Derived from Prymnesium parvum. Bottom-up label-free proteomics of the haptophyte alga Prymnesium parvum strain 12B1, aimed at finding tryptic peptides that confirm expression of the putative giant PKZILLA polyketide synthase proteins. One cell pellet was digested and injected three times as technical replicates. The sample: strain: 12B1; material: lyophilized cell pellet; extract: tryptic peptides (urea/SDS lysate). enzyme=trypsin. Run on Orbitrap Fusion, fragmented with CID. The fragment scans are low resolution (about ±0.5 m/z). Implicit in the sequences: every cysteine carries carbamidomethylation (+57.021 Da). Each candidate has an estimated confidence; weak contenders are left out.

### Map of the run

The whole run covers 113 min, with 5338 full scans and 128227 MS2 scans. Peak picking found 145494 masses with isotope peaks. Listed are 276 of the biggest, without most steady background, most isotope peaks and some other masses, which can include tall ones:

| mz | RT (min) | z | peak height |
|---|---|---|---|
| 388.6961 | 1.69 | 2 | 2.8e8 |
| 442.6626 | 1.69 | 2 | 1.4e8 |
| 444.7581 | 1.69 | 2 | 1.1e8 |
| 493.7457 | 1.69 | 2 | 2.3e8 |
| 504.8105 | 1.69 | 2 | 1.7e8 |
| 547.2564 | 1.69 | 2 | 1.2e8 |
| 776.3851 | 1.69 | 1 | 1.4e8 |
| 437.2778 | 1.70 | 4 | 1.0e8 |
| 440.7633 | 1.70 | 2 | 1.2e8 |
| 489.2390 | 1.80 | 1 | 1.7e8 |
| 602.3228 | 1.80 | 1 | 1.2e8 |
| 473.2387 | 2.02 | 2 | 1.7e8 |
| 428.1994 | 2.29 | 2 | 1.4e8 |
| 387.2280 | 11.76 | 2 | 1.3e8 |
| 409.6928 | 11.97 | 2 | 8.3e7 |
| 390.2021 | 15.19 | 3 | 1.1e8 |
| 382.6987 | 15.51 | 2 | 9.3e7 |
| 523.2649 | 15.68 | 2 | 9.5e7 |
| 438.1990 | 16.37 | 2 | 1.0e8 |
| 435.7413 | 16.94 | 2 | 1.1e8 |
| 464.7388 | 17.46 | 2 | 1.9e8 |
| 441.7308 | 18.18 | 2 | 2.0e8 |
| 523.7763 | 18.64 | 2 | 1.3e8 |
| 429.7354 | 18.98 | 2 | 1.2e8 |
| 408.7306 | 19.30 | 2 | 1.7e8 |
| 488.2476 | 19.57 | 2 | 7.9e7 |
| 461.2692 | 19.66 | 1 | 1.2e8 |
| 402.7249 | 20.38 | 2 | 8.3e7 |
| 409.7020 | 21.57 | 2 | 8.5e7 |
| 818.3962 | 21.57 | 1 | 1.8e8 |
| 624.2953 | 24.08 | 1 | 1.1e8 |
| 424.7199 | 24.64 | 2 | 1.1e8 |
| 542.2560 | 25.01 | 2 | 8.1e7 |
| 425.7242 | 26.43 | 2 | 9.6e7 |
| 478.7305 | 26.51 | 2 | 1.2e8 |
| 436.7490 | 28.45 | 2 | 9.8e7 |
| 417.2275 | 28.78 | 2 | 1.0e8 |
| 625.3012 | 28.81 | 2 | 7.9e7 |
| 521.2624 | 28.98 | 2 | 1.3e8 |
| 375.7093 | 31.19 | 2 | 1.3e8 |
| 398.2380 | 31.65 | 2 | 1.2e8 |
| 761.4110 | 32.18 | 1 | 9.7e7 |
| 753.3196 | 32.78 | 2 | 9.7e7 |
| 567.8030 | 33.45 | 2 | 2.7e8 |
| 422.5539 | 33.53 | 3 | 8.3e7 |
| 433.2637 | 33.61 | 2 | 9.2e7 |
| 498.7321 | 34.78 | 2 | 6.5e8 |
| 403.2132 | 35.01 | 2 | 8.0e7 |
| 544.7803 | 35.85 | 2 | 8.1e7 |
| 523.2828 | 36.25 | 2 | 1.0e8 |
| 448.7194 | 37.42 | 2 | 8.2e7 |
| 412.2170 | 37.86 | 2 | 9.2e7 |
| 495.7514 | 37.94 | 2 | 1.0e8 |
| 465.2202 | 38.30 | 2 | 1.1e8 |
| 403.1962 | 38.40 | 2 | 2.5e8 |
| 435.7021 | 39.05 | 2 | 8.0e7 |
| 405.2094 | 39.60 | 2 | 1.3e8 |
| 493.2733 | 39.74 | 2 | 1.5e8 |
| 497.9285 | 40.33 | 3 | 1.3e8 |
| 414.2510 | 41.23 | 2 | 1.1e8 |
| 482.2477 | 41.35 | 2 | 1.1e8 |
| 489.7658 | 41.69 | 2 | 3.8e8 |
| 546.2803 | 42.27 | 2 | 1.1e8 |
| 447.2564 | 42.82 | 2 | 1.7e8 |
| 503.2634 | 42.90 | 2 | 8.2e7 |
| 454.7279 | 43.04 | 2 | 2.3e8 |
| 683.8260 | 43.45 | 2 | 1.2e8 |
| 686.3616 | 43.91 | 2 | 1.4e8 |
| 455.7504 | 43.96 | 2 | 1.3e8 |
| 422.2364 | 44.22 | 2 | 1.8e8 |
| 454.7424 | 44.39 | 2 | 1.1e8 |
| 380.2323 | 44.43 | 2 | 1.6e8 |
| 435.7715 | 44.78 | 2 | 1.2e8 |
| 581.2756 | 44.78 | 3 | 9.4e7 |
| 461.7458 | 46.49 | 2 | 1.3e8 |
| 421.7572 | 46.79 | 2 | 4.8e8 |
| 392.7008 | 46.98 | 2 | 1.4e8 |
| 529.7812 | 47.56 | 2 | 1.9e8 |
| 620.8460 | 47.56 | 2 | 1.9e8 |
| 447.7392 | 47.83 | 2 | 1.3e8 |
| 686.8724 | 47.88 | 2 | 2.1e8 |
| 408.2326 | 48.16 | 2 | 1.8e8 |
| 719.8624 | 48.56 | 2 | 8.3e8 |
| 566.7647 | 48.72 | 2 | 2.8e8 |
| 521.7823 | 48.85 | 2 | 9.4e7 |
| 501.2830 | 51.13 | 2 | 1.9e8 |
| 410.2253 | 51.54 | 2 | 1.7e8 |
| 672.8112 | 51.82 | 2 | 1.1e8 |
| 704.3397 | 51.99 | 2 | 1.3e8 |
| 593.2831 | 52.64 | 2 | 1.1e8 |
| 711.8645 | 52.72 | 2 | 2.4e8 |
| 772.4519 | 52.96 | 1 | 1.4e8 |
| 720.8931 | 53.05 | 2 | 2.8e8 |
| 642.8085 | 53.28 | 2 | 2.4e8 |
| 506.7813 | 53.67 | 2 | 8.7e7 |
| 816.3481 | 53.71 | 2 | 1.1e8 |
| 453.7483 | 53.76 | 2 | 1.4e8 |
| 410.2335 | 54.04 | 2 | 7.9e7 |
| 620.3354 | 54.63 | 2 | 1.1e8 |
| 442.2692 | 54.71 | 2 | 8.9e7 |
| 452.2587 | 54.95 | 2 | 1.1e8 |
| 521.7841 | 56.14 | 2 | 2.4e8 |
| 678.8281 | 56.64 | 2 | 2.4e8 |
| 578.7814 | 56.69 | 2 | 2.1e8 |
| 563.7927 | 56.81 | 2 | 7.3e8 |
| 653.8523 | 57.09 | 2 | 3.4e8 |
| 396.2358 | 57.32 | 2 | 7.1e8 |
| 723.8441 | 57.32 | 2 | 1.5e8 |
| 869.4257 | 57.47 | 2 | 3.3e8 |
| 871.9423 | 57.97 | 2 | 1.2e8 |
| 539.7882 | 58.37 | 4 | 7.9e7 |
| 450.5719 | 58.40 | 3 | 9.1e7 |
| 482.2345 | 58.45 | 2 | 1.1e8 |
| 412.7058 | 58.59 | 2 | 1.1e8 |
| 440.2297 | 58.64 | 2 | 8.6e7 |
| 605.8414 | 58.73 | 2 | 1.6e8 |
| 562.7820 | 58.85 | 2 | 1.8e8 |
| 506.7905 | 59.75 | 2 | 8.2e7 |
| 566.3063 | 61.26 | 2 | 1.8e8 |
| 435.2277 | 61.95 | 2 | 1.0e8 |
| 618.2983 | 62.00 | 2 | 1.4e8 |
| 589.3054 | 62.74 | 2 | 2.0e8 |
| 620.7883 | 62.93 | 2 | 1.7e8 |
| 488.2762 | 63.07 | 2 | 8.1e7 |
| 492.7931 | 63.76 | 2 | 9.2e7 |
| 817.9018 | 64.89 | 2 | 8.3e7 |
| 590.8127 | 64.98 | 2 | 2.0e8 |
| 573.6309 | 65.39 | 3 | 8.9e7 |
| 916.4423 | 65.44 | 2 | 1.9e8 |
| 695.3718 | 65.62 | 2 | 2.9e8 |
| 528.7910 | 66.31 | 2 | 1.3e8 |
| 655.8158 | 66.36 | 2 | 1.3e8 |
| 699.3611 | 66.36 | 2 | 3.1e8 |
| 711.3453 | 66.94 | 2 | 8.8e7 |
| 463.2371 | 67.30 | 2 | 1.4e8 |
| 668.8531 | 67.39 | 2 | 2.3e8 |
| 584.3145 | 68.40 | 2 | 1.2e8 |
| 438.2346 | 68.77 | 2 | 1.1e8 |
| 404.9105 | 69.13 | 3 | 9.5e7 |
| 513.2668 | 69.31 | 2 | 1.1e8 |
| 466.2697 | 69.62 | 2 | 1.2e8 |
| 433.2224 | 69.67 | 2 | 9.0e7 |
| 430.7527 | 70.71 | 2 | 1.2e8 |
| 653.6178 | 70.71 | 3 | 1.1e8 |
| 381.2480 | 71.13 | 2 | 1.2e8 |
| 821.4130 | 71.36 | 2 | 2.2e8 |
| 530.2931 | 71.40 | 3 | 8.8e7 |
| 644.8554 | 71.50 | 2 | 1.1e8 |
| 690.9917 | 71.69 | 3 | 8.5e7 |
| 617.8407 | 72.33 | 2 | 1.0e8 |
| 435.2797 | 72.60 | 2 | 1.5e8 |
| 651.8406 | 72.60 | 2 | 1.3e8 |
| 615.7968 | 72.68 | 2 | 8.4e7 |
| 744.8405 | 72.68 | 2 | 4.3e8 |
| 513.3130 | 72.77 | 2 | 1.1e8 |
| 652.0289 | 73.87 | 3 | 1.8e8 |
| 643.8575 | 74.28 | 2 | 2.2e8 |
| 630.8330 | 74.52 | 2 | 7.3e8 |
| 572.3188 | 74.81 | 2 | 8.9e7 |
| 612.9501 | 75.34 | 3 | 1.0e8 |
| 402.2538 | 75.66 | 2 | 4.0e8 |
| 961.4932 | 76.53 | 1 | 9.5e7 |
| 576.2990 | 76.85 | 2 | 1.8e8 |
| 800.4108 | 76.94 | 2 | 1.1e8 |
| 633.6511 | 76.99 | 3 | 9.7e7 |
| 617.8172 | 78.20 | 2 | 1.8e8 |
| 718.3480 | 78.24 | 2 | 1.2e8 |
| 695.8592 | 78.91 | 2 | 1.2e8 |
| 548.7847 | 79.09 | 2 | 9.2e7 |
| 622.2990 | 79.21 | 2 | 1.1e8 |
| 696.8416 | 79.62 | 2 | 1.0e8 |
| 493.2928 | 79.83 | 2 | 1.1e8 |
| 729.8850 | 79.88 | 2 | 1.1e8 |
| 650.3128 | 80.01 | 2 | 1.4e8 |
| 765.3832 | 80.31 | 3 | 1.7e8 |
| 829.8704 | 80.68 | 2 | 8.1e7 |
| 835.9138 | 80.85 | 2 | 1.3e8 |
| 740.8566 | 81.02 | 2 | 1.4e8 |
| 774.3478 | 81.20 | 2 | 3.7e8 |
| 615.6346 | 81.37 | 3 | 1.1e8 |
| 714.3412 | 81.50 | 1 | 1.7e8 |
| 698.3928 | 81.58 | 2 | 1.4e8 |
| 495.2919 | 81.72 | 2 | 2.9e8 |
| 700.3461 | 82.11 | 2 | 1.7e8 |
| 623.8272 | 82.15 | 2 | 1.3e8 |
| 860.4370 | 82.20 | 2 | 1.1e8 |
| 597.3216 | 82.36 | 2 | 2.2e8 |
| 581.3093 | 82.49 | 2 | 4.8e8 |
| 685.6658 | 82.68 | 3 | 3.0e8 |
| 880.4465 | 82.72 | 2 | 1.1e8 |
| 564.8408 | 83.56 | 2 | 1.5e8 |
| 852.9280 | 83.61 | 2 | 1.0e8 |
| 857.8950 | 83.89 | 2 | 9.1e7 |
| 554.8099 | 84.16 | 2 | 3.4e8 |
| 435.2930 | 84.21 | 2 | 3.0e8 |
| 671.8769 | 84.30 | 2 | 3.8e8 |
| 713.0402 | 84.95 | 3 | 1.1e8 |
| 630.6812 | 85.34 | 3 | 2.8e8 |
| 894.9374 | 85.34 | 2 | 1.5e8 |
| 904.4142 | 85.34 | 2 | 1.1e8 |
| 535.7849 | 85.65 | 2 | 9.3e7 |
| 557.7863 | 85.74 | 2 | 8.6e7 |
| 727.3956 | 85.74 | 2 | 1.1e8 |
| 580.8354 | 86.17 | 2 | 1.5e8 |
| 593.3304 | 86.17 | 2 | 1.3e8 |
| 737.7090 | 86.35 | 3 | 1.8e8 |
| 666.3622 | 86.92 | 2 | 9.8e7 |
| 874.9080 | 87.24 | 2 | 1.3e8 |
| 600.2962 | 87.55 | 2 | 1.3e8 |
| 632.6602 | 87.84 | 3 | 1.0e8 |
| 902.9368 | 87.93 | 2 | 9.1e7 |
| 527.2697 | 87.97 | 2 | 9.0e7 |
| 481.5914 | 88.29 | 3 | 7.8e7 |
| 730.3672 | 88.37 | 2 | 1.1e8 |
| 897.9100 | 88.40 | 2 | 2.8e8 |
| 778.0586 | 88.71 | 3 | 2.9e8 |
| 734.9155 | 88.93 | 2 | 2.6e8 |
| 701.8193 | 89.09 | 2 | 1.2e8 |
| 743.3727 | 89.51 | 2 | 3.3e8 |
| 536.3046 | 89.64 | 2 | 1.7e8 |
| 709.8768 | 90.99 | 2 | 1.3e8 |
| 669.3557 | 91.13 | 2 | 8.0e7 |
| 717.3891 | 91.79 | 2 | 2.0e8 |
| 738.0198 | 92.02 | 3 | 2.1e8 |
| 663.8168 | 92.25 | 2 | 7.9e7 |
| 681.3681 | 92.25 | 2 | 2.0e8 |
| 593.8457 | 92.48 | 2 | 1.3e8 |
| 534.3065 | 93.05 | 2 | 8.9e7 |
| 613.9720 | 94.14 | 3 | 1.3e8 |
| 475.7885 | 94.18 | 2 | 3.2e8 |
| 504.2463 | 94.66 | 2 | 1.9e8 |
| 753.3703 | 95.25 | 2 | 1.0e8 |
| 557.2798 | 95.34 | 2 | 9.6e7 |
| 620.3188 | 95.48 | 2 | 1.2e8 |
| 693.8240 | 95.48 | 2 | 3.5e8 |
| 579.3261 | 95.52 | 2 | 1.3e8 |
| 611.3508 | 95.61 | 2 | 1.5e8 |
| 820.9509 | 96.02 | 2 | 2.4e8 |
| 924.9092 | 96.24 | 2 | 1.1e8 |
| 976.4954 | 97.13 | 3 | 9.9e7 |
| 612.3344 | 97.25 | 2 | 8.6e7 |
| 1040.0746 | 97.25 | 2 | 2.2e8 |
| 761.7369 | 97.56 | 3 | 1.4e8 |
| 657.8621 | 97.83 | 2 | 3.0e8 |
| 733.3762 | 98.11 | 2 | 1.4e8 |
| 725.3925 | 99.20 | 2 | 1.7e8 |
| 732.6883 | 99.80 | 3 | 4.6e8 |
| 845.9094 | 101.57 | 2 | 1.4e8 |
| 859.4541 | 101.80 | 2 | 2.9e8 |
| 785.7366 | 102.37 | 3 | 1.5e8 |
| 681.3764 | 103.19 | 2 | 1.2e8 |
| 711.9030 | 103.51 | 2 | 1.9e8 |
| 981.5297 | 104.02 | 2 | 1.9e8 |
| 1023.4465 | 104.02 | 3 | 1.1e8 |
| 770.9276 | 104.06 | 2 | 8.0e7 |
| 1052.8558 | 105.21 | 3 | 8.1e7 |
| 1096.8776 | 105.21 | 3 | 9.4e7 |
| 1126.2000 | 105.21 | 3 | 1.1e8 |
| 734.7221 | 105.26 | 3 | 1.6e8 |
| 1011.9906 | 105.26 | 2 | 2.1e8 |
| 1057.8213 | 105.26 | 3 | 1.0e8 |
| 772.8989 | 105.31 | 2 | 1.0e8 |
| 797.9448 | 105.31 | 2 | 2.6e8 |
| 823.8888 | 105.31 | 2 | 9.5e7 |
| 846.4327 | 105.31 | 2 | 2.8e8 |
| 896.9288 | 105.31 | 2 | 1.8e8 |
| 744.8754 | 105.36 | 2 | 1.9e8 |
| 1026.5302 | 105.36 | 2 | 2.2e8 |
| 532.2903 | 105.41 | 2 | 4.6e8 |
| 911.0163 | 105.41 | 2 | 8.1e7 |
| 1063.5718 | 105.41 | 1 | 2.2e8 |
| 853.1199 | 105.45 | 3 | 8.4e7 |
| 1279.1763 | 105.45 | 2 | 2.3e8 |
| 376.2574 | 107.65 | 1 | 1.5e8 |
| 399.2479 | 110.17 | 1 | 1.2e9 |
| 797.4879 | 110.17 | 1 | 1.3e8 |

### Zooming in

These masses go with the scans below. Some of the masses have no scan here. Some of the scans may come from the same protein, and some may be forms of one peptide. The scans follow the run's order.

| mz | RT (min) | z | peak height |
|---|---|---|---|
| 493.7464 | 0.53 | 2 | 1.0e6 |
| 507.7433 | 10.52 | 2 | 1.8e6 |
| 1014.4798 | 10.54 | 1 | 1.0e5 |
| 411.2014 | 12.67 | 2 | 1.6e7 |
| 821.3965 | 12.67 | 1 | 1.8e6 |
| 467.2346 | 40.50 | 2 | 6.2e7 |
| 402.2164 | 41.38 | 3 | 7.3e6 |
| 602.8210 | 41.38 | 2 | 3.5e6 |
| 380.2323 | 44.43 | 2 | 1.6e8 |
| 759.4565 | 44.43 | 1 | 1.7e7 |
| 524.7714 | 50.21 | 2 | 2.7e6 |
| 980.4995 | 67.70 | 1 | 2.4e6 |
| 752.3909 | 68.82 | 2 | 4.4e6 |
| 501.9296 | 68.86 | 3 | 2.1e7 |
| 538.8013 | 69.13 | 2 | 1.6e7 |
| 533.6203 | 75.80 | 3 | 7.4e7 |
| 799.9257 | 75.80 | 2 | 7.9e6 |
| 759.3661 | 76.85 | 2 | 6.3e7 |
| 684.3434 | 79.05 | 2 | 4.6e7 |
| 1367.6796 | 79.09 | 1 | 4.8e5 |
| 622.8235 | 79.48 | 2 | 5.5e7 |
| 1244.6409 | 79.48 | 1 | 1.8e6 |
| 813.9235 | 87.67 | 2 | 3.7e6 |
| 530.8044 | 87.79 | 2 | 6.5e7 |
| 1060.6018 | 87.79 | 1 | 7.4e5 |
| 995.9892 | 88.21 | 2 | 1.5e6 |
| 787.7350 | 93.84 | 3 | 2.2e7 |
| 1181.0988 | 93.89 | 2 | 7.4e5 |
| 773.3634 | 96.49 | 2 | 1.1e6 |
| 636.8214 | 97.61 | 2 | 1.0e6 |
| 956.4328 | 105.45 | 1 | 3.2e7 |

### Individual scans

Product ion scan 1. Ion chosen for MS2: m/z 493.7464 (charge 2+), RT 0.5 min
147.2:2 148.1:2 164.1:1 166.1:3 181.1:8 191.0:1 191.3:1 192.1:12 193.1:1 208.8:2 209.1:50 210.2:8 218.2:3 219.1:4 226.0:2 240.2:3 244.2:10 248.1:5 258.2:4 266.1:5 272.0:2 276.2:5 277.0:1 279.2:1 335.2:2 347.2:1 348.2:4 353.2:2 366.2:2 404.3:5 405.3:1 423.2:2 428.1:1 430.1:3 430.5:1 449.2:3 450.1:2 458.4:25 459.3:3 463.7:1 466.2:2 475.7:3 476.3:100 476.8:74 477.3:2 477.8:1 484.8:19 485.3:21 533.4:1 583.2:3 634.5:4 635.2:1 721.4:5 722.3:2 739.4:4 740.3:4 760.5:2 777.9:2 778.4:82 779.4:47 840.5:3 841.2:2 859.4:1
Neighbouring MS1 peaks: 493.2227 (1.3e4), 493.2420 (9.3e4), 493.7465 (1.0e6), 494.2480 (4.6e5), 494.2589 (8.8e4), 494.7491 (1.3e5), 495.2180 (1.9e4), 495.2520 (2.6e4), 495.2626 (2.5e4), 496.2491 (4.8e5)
Peak annotations:
778.4,y_8
209.1,b_2
779.4,y_8 13C
458.4,y_9^2
484.8,precursor-H2O^2
192.1,b_2-NH3
181.1,a_2
266.1,b_3
404.3,y_4
739.4,b_8
634.5,y_6
840.5,b_9
583.2,b_6
335.2,b_4-H2O
147.2,y_1
405.3,y_4 13C
ID: AHGSTEGVTK
Confidence in the match: secure, 99%
Source protein: Phosphoglycerate kinase (AB1Y20_022475, A0AB34JJ34)

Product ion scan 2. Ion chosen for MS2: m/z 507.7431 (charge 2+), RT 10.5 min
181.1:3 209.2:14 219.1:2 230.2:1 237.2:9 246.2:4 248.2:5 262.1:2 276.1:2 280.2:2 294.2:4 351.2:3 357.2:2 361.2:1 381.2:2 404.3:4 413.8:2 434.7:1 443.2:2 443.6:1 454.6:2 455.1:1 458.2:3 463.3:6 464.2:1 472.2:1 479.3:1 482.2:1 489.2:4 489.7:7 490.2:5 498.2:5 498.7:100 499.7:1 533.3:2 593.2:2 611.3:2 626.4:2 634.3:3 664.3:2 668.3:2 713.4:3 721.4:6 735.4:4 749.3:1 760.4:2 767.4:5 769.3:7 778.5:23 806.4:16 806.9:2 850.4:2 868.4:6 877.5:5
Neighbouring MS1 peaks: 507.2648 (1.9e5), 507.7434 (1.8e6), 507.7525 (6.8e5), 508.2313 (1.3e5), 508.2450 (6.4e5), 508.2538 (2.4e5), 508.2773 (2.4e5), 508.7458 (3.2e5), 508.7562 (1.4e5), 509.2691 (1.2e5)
Relative to scan 1, this peptide measures about 27.99 Da heavier. The peaks in common include scan 1's y_4, y_6, y_8 and y_9^2. Moved by the same mass: that scan's b_2 to 237.2, b_3 to 294.2, b_8 to 767.4, b_9 to 868.4.
Peak annotations:
498.7,precursor-H2O^2
778.5,y_8
209.2,a_2
237.2,b_2
721.4,y_7
868.4,b_9
767.4,b_8
248.2,y_2
404.3,y_4
294.2,b_3
634.3,y_6
458.2,y_9^2
850.4,b_9-H2O
ID: [Formyl]-AHGSTEGVTK
Confidence in the match: probable, 85%
Also possible: anything else - outside chance, 15%
Source protein: Phosphoglycerate kinase (AB1Y20_022475, A0AB34JJ34)

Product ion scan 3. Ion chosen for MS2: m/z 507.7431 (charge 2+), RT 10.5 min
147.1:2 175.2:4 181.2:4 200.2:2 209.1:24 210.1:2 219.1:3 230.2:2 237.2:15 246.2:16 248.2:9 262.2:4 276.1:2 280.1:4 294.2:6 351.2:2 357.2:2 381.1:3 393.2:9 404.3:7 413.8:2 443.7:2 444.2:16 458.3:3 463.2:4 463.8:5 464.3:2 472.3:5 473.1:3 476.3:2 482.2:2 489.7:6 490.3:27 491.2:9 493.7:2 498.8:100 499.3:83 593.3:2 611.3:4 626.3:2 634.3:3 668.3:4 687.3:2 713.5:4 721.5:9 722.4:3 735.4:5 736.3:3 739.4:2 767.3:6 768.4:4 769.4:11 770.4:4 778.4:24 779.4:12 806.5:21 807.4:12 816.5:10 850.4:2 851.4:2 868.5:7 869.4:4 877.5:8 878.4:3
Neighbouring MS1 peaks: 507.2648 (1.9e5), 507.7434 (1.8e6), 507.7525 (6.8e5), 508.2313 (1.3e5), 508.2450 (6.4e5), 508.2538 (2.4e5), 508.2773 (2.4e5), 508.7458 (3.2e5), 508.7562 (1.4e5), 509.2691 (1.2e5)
Same precursor as scan 2 and at about the same time. The peaks in common include scan 2's b_8, b_9, y_2, y_4, y_6, y_7, y_8 and y_9^2.
Peak annotations:
498.8,precursor-H2O^2
778.4,y_8
209.1,a_2
237.2,b_2
779.4,y_8 13C
248.2,y_2
721.5,y_7
404.3,y_4
868.5,b_9
767.3,b_8
294.2,b_3
668.3,b_7
611.3,b_6
869.4,b_9 13C
458.3,y_9^2
722.4,y_7 13C
219.1,b_2-H2O
634.3,y_6
593.3,b_6-H2O
850.4,b_9-H2O
230.2,y_2-H2O
739.4,a_8
147.1,y_1
482.2,b_5
276.1,b_3-H2O
ID: [Formyl]-AHGSTEGVTK
Confidence in the match: favoured, 80%
Also possible: anything else - outside chance, 20%
Source protein: Phosphoglycerate kinase (AB1Y20_022475, A0AB34JJ34), if the peptide is right

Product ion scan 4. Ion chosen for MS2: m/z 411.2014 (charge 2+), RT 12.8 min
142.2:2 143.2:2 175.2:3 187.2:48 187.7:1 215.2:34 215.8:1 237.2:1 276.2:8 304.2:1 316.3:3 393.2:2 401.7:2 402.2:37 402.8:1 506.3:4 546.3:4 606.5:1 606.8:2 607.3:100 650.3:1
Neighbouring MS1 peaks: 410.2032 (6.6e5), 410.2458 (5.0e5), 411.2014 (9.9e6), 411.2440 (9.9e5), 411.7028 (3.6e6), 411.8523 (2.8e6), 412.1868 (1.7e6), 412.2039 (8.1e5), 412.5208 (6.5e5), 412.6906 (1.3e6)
Peak annotations:
607.3,y_5
187.2,a_2
402.2,precursor-H2O^2
215.2,b_2
276.2,y_2
546.3,b_5
506.3,y_4
316.3,b_3
175.2,y_1
ID: TITDDTR
Confidence in the match: secure, 98%
Source protein: Phosphoglycerate kinase (AB1Y20_022475, A0AB34JJ34)

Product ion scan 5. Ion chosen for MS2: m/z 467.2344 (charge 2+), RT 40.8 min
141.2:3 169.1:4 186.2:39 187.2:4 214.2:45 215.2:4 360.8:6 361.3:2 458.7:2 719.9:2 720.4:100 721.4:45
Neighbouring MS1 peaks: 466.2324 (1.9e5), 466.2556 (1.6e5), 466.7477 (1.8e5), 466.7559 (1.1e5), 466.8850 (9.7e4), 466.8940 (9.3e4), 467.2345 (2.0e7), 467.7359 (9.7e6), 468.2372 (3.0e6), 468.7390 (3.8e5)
Peak annotations:
720.4,y_6
721.4,y_6 13C
214.2,b_2
186.2,a_2
360.8,y_6^2
ID: NVPEFAEK
Confidence in the match: uncertain, 60%
Also possible: anything else - uncertain, 40%
Source protein: Phosphoglycerate kinase (AB1Y20_022475, A0AB34JJ34), if the peptide is right

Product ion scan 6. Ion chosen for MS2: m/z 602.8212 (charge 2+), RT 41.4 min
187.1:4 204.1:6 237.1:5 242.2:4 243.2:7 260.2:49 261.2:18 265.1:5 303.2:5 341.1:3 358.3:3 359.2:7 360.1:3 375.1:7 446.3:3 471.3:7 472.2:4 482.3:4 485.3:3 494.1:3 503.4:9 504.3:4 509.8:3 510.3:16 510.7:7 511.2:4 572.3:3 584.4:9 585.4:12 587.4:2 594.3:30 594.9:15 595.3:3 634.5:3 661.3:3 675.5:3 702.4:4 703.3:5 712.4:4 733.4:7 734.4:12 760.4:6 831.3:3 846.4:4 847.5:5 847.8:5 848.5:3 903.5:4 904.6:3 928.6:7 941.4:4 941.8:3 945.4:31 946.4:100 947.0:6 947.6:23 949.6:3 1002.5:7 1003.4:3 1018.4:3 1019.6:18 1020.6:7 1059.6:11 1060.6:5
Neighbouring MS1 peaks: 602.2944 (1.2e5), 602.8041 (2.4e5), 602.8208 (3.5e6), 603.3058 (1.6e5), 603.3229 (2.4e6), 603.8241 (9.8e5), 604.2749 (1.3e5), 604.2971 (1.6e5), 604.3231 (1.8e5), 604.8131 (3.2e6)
Peak annotations:
260.2,y_2
945.4,b_9
503.4,y_4
733.4,y_6
243.2,y_2-NH3
375.1,y_3
359.2,b_4
242.2,y_2-H2O
846.4,y_7
702.4,b_7
187.1,b_2
509.8,y_9^2
341.1,b_4-H2O
1018.4,y_9
485.3,y_4-H2O
ID: SVGDLTEKDLK
Confidence in the match: secure, 99%
Source protein: Phosphoglycerate kinase (AB1Y20_022475, A0AB34JJ34)

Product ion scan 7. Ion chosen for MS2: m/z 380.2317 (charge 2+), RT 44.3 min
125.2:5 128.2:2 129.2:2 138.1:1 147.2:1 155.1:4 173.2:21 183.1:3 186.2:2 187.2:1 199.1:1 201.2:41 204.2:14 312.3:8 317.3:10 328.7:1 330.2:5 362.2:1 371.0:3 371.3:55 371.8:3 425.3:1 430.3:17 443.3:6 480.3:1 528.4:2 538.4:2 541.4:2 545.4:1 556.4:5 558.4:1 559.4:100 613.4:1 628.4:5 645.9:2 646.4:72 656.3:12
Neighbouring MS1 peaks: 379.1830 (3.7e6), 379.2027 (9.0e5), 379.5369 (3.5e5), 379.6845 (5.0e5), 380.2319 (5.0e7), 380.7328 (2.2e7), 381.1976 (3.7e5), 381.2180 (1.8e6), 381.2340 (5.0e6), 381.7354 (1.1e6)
Peak annotations:
559.4,y_5
646.4,y_6
371.3,precursor-H2O^2
201.2,b_2
173.2,a_2
430.3,y_4
204.2,y_2
317.3,y_3
312.3,b_3-H2O
443.3,b_4
556.4,b_5
628.4,y_6-H2O
330.2,b_3
183.1,b_2-H2O
541.4,y_5-H2O
538.4,b_5-H2O
147.2,y_1
ID: LSELLGK
Confidence in the match: probable, 95%
Source protein: Phosphoglycerate kinase (AB1Y20_022475, A0AB34JJ34)

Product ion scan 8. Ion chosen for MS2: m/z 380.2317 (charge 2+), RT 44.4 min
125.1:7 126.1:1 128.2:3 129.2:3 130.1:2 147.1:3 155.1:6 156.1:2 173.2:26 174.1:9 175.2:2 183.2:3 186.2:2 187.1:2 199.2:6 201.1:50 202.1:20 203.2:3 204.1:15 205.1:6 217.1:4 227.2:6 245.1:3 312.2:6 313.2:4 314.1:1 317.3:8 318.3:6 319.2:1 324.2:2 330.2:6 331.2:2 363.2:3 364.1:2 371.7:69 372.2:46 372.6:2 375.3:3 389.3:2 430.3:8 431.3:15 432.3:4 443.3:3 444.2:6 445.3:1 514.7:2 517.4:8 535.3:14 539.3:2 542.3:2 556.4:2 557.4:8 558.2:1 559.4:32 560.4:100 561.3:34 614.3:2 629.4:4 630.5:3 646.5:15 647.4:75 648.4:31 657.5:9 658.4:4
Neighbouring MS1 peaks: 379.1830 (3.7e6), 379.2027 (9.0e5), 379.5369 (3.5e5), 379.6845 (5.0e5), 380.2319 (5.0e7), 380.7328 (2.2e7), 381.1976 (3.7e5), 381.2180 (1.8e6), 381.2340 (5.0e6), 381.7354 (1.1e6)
Same precursor as scan 7 and at about the same time. Recurring here: that scan's b_4, b_5, y_1, y_2, y_3, y_4, y_5 and y_6.
Peak annotations:
371.7,precursor-H2O^2
201.1,b_2
372.2,precursor-NH3^2
559.4,y_5
173.2,a_2
646.5,y_6
204.1,y_2
430.3,y_4
317.3,y_3
312.2,b_3-H2O
330.2,b_3
629.4,y_6-NH3
183.2,b_2-H2O
443.3,b_4
147.1,y_1
556.4,b_5
542.3,y_5-NH3
ID: LSELLGK
Confidence in the match: probable, 95%
Source protein: Phosphoglycerate kinase (AB1Y20_022475, A0AB34JJ34)

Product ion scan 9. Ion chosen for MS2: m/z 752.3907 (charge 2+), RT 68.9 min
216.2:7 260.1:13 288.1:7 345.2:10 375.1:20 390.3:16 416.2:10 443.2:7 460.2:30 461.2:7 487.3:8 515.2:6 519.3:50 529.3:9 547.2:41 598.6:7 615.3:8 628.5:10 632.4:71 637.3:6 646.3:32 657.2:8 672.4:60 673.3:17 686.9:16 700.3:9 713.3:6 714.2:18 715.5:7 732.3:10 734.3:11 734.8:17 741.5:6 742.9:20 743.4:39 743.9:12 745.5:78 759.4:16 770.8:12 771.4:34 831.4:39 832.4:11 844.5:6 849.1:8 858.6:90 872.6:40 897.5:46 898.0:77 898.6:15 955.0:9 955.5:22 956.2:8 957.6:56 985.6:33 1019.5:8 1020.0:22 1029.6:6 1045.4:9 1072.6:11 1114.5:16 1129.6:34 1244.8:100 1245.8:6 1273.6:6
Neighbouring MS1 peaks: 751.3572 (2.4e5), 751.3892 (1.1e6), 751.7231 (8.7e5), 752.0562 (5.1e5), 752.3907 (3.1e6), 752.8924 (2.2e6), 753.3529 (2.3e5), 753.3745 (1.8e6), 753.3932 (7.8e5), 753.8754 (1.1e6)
Peak annotations:
1244.8,y_11
858.6,y_7
745.5,y_6
632.4,y_5
957.6,y_8
519.3,y_4
547.2,b_5
872.6,b_8
743.4,precursor-H2O^2
1129.6,y_10
985.6,b_9
646.3,b_6
375.1,b_3
1114.5,b_10
390.3,y_3
759.4,b_7
686.9,y_12^2
260.1,b_2
1072.6,y_9
529.3,b_5-H2O
615.3,y_5-NH3
844.5,a_8
1245.8,y_11 13C
741.5,b_7-H2O
ID: MKDGDVLLLENTR
Confidence in the match: secure, 99%
Source protein: Phosphoglycerate kinase (AB1Y20_022475, A0AB34JJ34)

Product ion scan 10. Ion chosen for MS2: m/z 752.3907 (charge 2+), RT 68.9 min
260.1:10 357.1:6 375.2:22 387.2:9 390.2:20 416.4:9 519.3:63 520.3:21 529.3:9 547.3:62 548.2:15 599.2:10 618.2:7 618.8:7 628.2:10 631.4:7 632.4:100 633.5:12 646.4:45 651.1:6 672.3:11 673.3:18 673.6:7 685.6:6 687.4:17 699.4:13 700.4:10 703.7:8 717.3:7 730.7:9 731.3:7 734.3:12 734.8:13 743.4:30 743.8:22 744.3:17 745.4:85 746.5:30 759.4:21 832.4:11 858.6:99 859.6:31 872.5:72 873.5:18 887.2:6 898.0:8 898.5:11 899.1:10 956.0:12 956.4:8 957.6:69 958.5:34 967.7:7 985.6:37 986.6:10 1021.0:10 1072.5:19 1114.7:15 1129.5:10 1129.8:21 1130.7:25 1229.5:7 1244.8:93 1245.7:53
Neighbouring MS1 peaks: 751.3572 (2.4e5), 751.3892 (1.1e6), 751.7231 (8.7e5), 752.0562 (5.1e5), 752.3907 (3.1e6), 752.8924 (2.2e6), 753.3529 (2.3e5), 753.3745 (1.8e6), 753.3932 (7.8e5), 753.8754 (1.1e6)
Same precursor as scan 9 and at about the same time. Recurring here: that scan's y_4, y_5, y_6, y_7, y_8, y_9, y_10 and y_11.
Peak annotations:
632.4,y_5
858.6,y_7
1244.8,y_11
745.4,y_6
872.5,b_8
957.6,y_8
519.3,y_4
547.3,b_5
1245.7,y_11 13C
646.4,b_6
985.6,b_9
958.5,y_8 13C
859.6,y_7 13C
746.5,y_6 13C
743.4,precursor-H2O^2
375.2,b_3
759.4,b_7
520.3,y_4 13C
390.2,y_3
1072.5,y_9
873.5,b_8 13C
1114.7,b_10
548.2,b_5 13C
633.5,y_5 13C
260.1,b_2
986.6,b_9 13C
1129.5,y_10
529.3,b_5-H2O
731.3,a_7
967.7,b_9-H2O
357.1,b_3-H2O
ID: MKDGDVLLLENTR
Confidence in the match: secure, 99%
Source protein: Phosphoglycerate kinase (AB1Y20_022475, A0AB34JJ34)

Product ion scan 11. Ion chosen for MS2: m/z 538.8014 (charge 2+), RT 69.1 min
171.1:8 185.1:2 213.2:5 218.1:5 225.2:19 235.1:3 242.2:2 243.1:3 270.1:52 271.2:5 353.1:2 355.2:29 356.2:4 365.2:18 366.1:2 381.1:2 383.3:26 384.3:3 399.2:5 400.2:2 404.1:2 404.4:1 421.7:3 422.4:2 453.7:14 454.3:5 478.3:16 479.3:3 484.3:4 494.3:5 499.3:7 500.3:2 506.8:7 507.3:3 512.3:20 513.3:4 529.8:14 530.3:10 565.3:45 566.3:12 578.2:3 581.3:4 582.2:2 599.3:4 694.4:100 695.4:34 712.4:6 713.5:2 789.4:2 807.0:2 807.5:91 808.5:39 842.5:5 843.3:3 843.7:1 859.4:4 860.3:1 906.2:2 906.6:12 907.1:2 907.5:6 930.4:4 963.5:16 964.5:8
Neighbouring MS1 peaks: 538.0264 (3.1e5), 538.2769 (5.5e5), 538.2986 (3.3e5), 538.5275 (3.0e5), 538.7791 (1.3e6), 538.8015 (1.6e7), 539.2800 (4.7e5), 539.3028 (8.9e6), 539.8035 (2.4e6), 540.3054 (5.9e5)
Peak annotations:
694.4,y_6
807.5,y_7
270.1,b_3
565.3,y_5
808.5,y_7 13C
695.4,y_6 13C
355.2,a_4
383.3,b_4
512.3,b_5
365.2,y_3
478.3,y_4
963.5,y_9
453.7,y_8^2
529.8,precursor-H2O^2
566.3,y_5 13C
906.6,y_8
171.1,b_2
964.5,y_9 13C
712.4,b_7
218.1,y_2
494.3,b_5-H2O
484.3,a_5
581.3,b_6-H2O
859.4,b_8
599.3,b_6
930.4,b_9
513.3,b_5 13C
384.3,b_4 13C
479.3,y_4 13C
366.1,y_3 13C
582.2,b_6-H2O 13C
242.2,a_3
713.5,b_7 13C
789.4,y_7-H2O
860.3,b_8 13C
ID: IGVIESLM[Oxidation]AK
Confidence in the match: secure, 99%
Source protein: Phosphoglycerate kinase (AB1Y20_022475, A0AB34JJ34)

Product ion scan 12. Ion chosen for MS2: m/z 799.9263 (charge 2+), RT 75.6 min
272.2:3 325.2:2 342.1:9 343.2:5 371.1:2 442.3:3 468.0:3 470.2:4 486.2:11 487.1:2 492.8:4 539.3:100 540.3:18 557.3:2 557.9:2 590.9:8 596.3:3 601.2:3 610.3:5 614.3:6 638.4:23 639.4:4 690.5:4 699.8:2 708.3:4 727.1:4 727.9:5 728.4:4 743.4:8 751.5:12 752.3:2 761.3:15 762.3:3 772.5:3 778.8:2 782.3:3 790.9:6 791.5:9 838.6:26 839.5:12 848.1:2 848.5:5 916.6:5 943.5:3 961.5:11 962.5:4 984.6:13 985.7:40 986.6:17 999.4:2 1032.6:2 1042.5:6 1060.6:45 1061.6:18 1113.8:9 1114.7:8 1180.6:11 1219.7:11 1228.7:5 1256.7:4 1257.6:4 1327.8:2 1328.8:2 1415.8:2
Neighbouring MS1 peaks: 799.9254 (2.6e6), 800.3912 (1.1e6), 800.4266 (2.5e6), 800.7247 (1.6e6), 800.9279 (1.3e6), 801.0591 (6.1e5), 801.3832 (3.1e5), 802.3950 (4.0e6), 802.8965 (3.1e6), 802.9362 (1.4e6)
Peak annotations:
539.3,y_5
1060.6,b_10
985.7,y_9
838.6,y_8
638.4,y_6
1061.6,b_10 13C
540.3,y_5 13C
986.6,y_9 13C
761.3,b_7
839.5,y_8 13C
751.5,y_7
961.5,b_9
486.2,b_5
1113.8,y_10
743.4,b_7-H2O
614.3,b_6
1042.5,b_10-H2O
727.9,y_13^2
848.5,b_8
962.5,b_9 13C
639.4,y_6 13C
1256.7,b_12
762.3,b_7 13C
272.2,y_2
442.3,y_4
596.3,b_6-H2O
943.5,b_9-H2O
371.1,b_4
1327.8,b_13
1328.8,b_13 13C
752.3,y_7 13C
325.2,y_3-H2O
487.1,b_5 13C
1032.6,a_10
ID: SGPEDKFSLVPVAPR
Confidence in the match: secure, 99%
Source protein: Phosphoglycerate kinase (AB1Y20_022475, A0AB34JJ34)

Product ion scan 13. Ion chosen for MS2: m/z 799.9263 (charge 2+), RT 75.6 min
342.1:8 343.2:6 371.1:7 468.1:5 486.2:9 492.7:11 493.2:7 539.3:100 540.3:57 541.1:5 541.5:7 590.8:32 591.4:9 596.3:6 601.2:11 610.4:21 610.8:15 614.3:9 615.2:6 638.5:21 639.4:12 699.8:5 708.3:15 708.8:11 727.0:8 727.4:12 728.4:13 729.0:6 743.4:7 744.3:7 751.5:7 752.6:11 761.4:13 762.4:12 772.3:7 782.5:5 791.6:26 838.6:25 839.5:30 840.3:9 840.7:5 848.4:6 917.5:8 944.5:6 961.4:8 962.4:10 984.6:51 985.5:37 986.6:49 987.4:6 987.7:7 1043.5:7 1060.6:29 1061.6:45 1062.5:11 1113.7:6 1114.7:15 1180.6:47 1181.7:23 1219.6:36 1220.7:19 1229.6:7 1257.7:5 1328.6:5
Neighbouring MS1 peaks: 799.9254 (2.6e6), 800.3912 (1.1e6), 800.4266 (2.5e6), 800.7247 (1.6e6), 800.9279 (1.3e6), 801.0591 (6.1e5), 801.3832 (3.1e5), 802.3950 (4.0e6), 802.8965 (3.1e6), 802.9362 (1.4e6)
The same precursor as scan 12 and at about the same time. Shared peaks include that scan's b_8, b_9, b_10, y_5, y_6, y_7, y_8 and y_10.
Peak annotations:
539.3,y_5
1060.6,b_10
838.6,y_8
638.5,y_6
761.4,b_7
614.3,b_6
486.2,b_5
961.4,b_9
751.5,y_7
743.4,b_7-H2O
371.1,b_4
1043.5,b_10-NH3
848.4,b_8
1113.7,y_10
944.5,b_9-NH3
596.3,b_6-H2O
468.1,b_5-H2O
ID: SGPEDKFSLVPVAPR
Confidence in the match: secure, 99%
Source protein: Phosphoglycerate kinase (AB1Y20_022475, A0AB34JJ34)

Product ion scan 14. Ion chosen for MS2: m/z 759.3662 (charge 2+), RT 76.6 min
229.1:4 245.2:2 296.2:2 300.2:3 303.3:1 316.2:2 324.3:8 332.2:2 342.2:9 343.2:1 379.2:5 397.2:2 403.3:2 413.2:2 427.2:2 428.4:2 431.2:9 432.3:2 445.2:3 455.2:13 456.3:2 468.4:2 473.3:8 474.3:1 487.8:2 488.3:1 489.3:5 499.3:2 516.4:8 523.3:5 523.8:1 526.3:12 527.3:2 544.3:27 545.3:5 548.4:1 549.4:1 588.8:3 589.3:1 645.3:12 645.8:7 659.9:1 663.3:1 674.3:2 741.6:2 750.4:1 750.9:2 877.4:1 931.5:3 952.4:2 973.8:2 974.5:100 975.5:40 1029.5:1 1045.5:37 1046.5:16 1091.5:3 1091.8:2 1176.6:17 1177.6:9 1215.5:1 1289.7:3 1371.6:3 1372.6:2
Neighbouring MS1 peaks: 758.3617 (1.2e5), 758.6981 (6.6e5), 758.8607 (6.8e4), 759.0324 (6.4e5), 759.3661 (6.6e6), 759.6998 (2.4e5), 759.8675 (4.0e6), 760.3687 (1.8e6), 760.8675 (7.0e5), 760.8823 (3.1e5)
Peak annotations:
974.5,y_9
975.5,y_9 13C
1045.5,y_10
544.3,b_5
1176.6,y_11
1046.5,y_10 13C
455.2,b_4-H2O
645.3,y_12^2
526.3,b_5-H2O
1177.6,y_11 13C
342.2,b_3
473.3,b_4
324.3,b_3-H2O
516.4,a_5
545.3,b_5 13C
489.3,y_5
523.3,y_10^2
229.1,b_2
588.8,y_11^2
445.2,a_4
1289.7,y_12
1371.6,b_13
432.3,y_4
1372.6,b_13 13C
487.8,y_9^2
456.3,b_4-H2O 13C
1215.5,b_11
474.3,b_4 13C
303.3,y_3
1029.5,b_9
ID: EVIMAPDCIGEGVK
Confidence in the match: secure, 99%
Source protein: Phosphoglycerate kinase (AB1Y20_022475, A0AB34JJ34)

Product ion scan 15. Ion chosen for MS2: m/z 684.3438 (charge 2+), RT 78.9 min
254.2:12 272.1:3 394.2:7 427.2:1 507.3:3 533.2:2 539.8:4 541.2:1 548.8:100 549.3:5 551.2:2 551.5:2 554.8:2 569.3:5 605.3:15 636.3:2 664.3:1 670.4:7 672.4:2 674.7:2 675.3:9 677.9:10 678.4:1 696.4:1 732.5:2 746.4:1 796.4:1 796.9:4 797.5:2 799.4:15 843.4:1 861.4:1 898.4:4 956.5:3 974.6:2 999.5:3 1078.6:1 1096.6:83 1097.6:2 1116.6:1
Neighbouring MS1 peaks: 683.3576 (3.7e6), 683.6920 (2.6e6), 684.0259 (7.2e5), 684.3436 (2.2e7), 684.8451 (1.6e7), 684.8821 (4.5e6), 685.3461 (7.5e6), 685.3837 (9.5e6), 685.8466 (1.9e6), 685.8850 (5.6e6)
Peak annotations:
548.8,y_9^2
1096.6,y_9
799.4,y_6
605.3,y_10^2
254.2,b_3-H2O
675.3,precursor-H2O^2
394.2,y_3
670.4,y_5
569.3,b_6
539.8,y_9-H2O^2
898.4,y_7
507.3,y_4
999.5,y_8
956.5,b_9-H2O
272.1,b_3
1097.6,y_9 13C
551.2,b_6-H2O
1078.6,y_9-H2O
1116.6,b_10-H2O
ID: ASIPTVEYLCSK
Confidence in the match: secure, 99%
Source protein: Phosphoglycerate kinase (AB1Y20_022475, A0AB34JJ34)

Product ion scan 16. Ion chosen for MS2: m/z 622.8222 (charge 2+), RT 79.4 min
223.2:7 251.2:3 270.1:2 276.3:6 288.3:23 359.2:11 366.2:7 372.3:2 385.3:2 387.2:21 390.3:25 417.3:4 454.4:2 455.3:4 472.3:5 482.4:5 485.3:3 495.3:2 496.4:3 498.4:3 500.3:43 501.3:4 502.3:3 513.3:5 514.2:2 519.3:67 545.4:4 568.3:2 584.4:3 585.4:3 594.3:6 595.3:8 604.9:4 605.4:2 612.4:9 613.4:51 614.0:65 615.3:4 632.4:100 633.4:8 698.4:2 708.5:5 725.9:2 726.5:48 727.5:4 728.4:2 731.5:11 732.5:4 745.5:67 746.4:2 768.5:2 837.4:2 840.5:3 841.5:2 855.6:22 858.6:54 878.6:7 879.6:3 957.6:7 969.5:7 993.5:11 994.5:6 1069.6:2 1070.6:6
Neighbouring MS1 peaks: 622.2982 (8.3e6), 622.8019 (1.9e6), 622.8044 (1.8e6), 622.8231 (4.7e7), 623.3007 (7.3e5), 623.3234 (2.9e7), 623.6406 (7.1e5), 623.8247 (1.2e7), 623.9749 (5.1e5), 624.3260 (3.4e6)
Against scan 9, this peptide measures about 259.14 Da lighter. Recurring here: that scan's y_3, y_4, y_5, y_6, y_7 and y_8. Moved by the same mass: that scan's b_5 to 288.3 (b_3 here), b_6 to 387.2 (b_4 here), b_7 to 500.3 (b_5 here), b_8 to 613.4 (b_6 here), b_9 to 726.5 (b_7 here).
Peak annotations:
632.4,y_5
745.5,y_6
519.3,y_4
614.0,precursor-H2O^2
858.6,y_7
613.4,b_6
726.5,b_7
500.3,b_5
390.3,y_3
288.3,b_3
855.6,b_8
387.2,b_4
359.2,a_4
595.3,b_6-H2O
633.4,y_5 13C
969.5,b_9
957.6,y_8
1070.6,b_10
276.3,y_2
708.5,b_7-H2O
472.3,a_5
482.4,b_5-H2O
615.3,y_5-NH3
585.4,a_6
840.5,y_7-H2O
372.3,y_3-H2O
837.4,b_8-H2O
746.4,y_6 13C
270.1,b_3-H2O
ID: DGDVLLLENTR
Confidence in the match: secure, 99%
Source protein: Phosphoglycerate kinase (AB1Y20_022475, A0AB34JJ34)

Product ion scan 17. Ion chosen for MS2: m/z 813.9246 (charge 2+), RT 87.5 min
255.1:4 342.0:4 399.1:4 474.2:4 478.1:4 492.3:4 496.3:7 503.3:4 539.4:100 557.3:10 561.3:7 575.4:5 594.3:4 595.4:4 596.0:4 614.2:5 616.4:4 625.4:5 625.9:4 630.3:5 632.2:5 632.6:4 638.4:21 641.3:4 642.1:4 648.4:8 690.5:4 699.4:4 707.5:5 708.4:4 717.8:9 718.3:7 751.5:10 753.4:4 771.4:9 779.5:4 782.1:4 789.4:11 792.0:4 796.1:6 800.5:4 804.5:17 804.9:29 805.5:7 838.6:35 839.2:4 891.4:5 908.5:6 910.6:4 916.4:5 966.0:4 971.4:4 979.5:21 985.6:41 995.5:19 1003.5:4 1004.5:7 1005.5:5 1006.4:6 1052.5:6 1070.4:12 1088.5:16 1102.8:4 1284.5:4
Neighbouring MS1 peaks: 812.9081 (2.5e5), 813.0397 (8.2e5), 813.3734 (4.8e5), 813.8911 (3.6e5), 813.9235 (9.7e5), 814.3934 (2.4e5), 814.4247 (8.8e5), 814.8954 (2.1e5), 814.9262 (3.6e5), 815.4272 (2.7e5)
Compared with scan 12, this peptide measures about 28.00 Da heavier. The peaks in common include that scan's y_5, y_6, y_7, y_8 and y_9. Shifted by that mass: scan 12's b_4 to 399.1, b_7 to 789.4, b_10 to 1088.5.
Peak annotations:
539.4,y_5
985.6,y_9
838.6,y_8
804.9,precursor-H2O^2
638.4,y_6
1088.5,b_10
1070.4,b_10-H2O
789.4,b_7
557.3,y_10^2
751.5,y_7
771.4,b_7-H2O
496.3,b_5-H2O
614.2,a_6
971.4,b_9-H2O
255.1,y_2-NH3
399.1,b_4
ID: [Formyl]-SGPEDKFSLVPVAPR
Confidence in the match: favoured, 80%
Also possible: anything else - outside chance, 20%
Source protein: Phosphoglycerate kinase (AB1Y20_022475, A0AB34JJ34), if the peptide is right

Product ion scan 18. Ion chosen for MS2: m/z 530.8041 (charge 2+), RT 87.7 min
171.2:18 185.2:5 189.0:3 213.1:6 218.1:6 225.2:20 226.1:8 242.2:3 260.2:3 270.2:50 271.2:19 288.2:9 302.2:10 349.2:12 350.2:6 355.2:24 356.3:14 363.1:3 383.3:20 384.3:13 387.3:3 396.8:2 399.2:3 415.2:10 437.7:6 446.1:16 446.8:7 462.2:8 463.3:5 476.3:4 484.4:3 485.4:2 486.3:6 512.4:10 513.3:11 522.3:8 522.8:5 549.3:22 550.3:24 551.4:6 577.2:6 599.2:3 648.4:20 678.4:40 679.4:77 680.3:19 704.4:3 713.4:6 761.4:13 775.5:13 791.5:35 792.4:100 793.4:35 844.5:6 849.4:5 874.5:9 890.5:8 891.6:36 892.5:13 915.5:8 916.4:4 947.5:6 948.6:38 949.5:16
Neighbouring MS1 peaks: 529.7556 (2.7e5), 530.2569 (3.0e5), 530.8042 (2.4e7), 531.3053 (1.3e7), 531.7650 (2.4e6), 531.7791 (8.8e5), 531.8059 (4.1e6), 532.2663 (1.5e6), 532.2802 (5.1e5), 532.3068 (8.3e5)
Relative to scan 11, the neutral mass is about 15.99 Da lighter. Recurring here: scan 11's b_2, b_3, b_4, b_5, b_6 and y_2. Moved by the same mass: that scan's y_3 to 349.2, y_4 to 462.2, y_5 to 549.3, y_6 to 678.4, y_7 to 791.5.
Peak annotations:
270.2,b_3
678.4,y_6
791.5,y_7
355.2,a_4
549.3,y_5
383.3,b_4
171.2,b_2
349.2,y_3
512.4,b_5
462.2,y_4
890.5,y_8
218.1,y_2
947.5,y_9
599.2,b_6
242.2,a_3
484.4,a_5
ID: IGVIESLMAK
Confidence in the match: secure, 99%
Source protein: Phosphoglycerate kinase (AB1Y20_022475, A0AB34JJ34)

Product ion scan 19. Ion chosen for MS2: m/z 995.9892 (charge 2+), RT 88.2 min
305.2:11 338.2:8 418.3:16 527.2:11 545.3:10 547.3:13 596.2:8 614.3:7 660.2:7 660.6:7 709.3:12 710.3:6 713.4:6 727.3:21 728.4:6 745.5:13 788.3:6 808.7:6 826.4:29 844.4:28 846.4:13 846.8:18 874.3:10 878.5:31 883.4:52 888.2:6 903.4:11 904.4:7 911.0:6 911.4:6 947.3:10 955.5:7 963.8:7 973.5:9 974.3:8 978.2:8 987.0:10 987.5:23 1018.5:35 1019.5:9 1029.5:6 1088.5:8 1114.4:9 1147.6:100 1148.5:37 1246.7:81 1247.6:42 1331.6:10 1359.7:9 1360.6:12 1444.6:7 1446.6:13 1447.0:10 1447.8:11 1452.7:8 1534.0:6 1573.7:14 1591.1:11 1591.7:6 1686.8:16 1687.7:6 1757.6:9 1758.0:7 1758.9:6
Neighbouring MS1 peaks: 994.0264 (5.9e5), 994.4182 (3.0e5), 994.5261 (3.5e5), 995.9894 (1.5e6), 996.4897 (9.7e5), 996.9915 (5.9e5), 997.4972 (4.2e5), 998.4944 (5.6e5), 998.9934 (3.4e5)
Peak annotations:
1147.6,y_10
1246.7,y_11
1247.6,y_11 13C
1148.5,y_10 13C
1018.5,y_9
826.4,b_9-H2O
844.4,b_9
727.3,b_8-H2O
846.8,y_16^2
1686.8,b_16
418.3,y_4
1573.7,b_15
1446.6,y_13
547.3,y_5
745.5,b_8
305.2,y_3
527.2,b_6-H2O
903.4,y_8
545.3,b_6
987.0,precursor-H2O^2
1331.6,b_13
1359.7,y_12
973.5,b_10
1757.6,b_17
1019.5,y_9 13C
1088.5,b_11
660.6,y_6
1444.6,b_14
904.4,y_8 13C
614.3,b_7-H2O
955.5,b_10-H2O
788.3,y_7
728.4,b_8-H2O 13C
911.0,y_17^2
1687.7,b_16 13C
1534.0,y_14
ID: GLETGSSLVEDDQLELASK
Confidence in the match: secure, 99%
Source protein: Phosphoglycerate kinase (AB1Y20_022475, A0AB34JJ34)

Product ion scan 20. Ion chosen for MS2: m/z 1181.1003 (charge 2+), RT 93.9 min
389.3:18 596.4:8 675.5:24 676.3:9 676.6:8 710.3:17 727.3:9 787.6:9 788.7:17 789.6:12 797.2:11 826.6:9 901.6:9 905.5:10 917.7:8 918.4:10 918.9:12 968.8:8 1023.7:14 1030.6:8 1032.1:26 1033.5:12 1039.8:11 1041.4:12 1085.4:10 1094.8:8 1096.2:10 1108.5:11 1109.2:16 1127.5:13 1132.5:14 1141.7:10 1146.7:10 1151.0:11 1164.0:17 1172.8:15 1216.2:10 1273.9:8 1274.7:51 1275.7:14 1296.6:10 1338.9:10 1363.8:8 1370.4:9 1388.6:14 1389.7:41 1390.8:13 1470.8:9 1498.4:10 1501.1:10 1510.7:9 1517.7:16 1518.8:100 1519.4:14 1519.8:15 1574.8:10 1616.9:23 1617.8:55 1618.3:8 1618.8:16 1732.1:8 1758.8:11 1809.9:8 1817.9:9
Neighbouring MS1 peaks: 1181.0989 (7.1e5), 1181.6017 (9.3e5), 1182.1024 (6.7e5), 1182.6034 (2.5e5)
Against scan 19, this peptide measures about 370.22 Da heavier. Shifted by that mass: scan 19's y_3 to 675.5 (y_6 here), y_4 to 788.7 (y_7 here), y_5 to 917.7 (y_8 here), y_6 to 1030.6 (y_9 here), y_8 to 1273.9 (y_11 here).
Peak annotations:
675.5,y_6
1616.9,y_14
389.3,y_3
788.7,y_7
1517.7,y_13
1388.6,y_12
1141.7,y_10-NH3
1096.2,y_20^2
727.3,b_8-H2O
826.6,b_9-H2O
1030.6,y_9
1273.9,y_11
917.7,y_8
ID: GLETGSSLVEDDQLELASKLEK
Confidence in the match: secure, 99%
Source protein: Phosphoglycerate kinase (AB1Y20_022475, A0AB34JJ34)

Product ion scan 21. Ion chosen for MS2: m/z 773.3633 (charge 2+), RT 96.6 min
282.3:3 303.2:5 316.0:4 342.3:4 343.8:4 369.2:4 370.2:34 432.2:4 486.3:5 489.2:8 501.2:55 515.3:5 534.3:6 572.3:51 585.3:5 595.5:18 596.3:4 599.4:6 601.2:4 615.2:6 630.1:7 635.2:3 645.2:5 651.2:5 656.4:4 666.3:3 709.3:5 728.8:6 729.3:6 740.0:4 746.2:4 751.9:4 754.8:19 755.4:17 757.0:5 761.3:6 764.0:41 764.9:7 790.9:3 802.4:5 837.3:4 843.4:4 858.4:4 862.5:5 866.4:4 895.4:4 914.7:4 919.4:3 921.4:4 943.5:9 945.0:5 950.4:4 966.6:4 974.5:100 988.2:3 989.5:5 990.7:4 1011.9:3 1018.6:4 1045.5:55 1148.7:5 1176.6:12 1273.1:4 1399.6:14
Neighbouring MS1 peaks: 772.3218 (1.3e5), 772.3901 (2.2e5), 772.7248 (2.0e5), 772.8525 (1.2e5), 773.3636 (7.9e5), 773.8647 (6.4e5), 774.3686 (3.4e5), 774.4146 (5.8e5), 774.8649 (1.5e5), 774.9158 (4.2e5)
Against scan 14, the neutral mass is about 27.99 Da heavier. The peaks in common include that scan's y_3, y_4, y_5, y_9, y_10 and y_11. Shifted by that mass: scan 14's b_3 to 370.2, b_4 to 501.2, b_5 to 572.3, b_13 to 1399.6.
Peak annotations:
974.5,y_9
501.2,b_4
1045.5,y_10
572.3,b_5
764.0,precursor-H2O^2
370.2,b_3
1399.6,b_13
1176.6,y_11
489.2,y_5
651.2,b_6-H2O
303.2,y_3
585.3,y_6-NH3
342.3,a_3
432.2,y_4
ID: [Formyl]-EVIMAPDCIGEGVK
Confidence in the match: probable, 90%
Source protein: Phosphoglycerate kinase (AB1Y20_022475, A0AB34JJ34)

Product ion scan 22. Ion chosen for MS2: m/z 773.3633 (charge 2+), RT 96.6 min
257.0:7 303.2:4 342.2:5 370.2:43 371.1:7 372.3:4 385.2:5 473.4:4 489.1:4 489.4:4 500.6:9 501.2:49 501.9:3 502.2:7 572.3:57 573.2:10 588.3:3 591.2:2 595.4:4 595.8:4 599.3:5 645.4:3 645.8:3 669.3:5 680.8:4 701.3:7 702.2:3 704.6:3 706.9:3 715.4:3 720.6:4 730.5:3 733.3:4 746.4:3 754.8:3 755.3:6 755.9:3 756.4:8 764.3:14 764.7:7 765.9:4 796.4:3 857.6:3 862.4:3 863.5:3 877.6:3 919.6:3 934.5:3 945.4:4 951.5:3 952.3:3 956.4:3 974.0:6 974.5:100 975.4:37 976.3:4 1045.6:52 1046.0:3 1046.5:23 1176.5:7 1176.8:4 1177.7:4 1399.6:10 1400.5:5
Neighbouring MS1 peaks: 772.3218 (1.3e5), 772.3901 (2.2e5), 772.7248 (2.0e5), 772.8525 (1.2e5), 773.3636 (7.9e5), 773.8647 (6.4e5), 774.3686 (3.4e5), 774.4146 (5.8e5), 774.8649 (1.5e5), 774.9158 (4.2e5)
Same precursor as scan 21 and at about the same time. Shared peaks include scan 21's b_4, b_5, b_13, y_3, y_5, y_9, y_10 and y_11.
Peak annotations:
974.5,y_9
572.3,b_5
1045.6,y_10
501.2,b_4
370.2,b_3
975.4,y_9 13C
764.3,precursor-H2O^2
573.2,b_5 13C
1399.6,b_13
756.4,a_7
257.0,b_2
371.1,b_3 13C
1176.5,y_11
1400.5,b_13 13C
342.2,a_3
669.3,b_6
303.2,y_3
489.1,y_5
956.4,y_9-H2O
645.4,y_12^2
ID: [Formyl]-EVIMAPDCIGEGVK
Confidence in the match: probable, 90%
Source protein: Phosphoglycerate kinase (AB1Y20_022475, A0AB34JJ34)

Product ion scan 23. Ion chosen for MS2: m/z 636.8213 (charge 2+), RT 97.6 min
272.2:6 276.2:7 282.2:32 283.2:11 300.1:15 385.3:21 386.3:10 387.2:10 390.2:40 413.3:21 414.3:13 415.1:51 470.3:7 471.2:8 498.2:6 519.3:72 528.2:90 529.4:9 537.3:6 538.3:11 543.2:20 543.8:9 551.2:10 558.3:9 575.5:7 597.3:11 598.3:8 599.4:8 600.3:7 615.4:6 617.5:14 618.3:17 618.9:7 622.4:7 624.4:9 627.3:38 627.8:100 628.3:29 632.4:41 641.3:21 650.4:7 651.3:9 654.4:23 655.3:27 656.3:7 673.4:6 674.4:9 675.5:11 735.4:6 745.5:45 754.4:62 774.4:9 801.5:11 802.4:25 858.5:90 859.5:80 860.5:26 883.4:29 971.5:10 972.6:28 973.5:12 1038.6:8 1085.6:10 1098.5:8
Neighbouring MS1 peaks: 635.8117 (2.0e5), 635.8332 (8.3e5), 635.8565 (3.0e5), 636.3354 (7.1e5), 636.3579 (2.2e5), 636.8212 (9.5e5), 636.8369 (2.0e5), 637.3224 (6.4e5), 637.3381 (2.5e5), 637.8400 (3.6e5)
Relative to scan 16, this peptide measures about 28.00 Da heavier. The peaks in common include scan 16's y_2, y_3, y_4, y_5, y_6 and y_7. Shifted by that mass: scan 16's b_4 to 415.1, b_5 to 528.2, b_6 to 641.3, b_7 to 754.4, b_8 to 883.4.
Peak annotations:
627.8,precursor-H2O^2
858.5,y_7
528.2,b_5
519.3,y_4
754.4,b_7
415.1,b_4
745.5,y_6
632.4,y_5
390.2,y_3
883.4,b_8
641.3,b_6
529.4,b_5 13C
1098.5,b_10
276.2,y_2
470.3,y_8-H2O^2
537.3,y_9^2
615.4,y_5-NH3
ID: [Formyl]-DGDVLLLENTR
Confidence in the match: probable, 85%
Also possible: anything else - outside chance, 15%
Source protein: Phosphoglycerate kinase (AB1Y20_022475, A0AB34JJ34)

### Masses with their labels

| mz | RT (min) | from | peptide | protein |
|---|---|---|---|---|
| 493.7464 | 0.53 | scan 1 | AHGSTEGVTK | Phosphoglycerate kinase (A0AB34JJ34) |
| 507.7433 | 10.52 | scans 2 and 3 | [Formyl]-AHGSTEGVTK | Phosphoglycerate kinase (A0AB34JJ34) |
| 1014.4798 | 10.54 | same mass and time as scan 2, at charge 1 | [Formyl]-AHGSTEGVTK | Phosphoglycerate kinase (A0AB34JJ34) |
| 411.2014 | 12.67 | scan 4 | TITDDTR | Phosphoglycerate kinase (A0AB34JJ34) |
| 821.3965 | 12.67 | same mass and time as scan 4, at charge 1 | TITDDTR | Phosphoglycerate kinase (A0AB34JJ34) |
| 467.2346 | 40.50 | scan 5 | NVPEFAEK (uncertain) | Phosphoglycerate kinase (A0AB34JJ34), if the peptide is right |
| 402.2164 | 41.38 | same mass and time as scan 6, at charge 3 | SVGDLTEKDLK | Phosphoglycerate kinase (A0AB34JJ34) |
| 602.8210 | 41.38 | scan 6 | SVGDLTEKDLK | Phosphoglycerate kinase (A0AB34JJ34) |
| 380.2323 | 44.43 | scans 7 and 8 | LSELLGK | Phosphoglycerate kinase (A0AB34JJ34) |
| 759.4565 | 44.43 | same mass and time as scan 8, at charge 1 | LSELLGK | Phosphoglycerate kinase (A0AB34JJ34) |
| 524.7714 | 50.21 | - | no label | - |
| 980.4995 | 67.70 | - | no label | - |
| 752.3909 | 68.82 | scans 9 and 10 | MKDGDVLLLENTR | Phosphoglycerate kinase (A0AB34JJ34) |
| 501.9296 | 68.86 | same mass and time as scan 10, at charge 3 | MKDGDVLLLENTR | Phosphoglycerate kinase (A0AB34JJ34) |
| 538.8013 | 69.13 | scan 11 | IGVIESLM[Oxidation]AK | Phosphoglycerate kinase (A0AB34JJ34) |
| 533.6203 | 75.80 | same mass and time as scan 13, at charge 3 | SGPEDKFSLVPVAPR | Phosphoglycerate kinase (A0AB34JJ34) |
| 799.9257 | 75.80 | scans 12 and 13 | SGPEDKFSLVPVAPR | Phosphoglycerate kinase (A0AB34JJ34) |
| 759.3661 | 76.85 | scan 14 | EVIMAPDCIGEGVK | Phosphoglycerate kinase (A0AB34JJ34) |
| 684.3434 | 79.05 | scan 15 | ASIPTVEYLCSK | Phosphoglycerate kinase (A0AB34JJ34) |
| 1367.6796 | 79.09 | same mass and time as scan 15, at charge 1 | ASIPTVEYLCSK | Phosphoglycerate kinase (A0AB34JJ34) |
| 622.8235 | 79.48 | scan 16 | DGDVLLLENTR | Phosphoglycerate kinase (A0AB34JJ34) |
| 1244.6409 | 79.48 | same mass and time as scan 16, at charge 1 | DGDVLLLENTR | Phosphoglycerate kinase (A0AB34JJ34) |
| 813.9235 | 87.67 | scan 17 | [Formyl]-SGPEDKFSLVPVAPR (uncertain) | Phosphoglycerate kinase (A0AB34JJ34), if the peptide is right |
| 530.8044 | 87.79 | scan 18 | IGVIESLMAK | Phosphoglycerate kinase (A0AB34JJ34) |
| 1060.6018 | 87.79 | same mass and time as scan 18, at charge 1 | IGVIESLMAK | Phosphoglycerate kinase (A0AB34JJ34) |
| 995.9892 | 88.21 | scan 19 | GLETGSSLVEDDQLELASK | Phosphoglycerate kinase (A0AB34JJ34) |
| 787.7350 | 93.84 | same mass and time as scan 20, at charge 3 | GLETGSSLVEDDQLELASKLEK | Phosphoglycerate kinase (A0AB34JJ34) |
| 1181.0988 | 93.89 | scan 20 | GLETGSSLVEDDQLELASKLEK | Phosphoglycerate kinase (A0AB34JJ34) |
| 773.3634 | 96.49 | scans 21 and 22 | [Formyl]-EVIMAPDCIGEGVK | Phosphoglycerate kinase (A0AB34JJ34) |
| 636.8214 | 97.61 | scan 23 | [Formyl]-DGDVLLLENTR | Phosphoglycerate kinase (A0AB34JJ34) |
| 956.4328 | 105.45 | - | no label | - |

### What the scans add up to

- Scans 1, 2, 4, 6, 7, 8, 9, 10, 11, 12, 13, 14, 15, 16, 18, 19, 20, 21, 22 and 23: 12 peptides of Phosphoglycerate kinase (AB1Y20_022475, A0AB34JJ34). These scans cover residues 89-99, 117-123, 126-137, 152-187, 193-205, 239-248, 290-299 and 318-339 of its 484 residues. Scans 3, 5 and 17 may belong here too.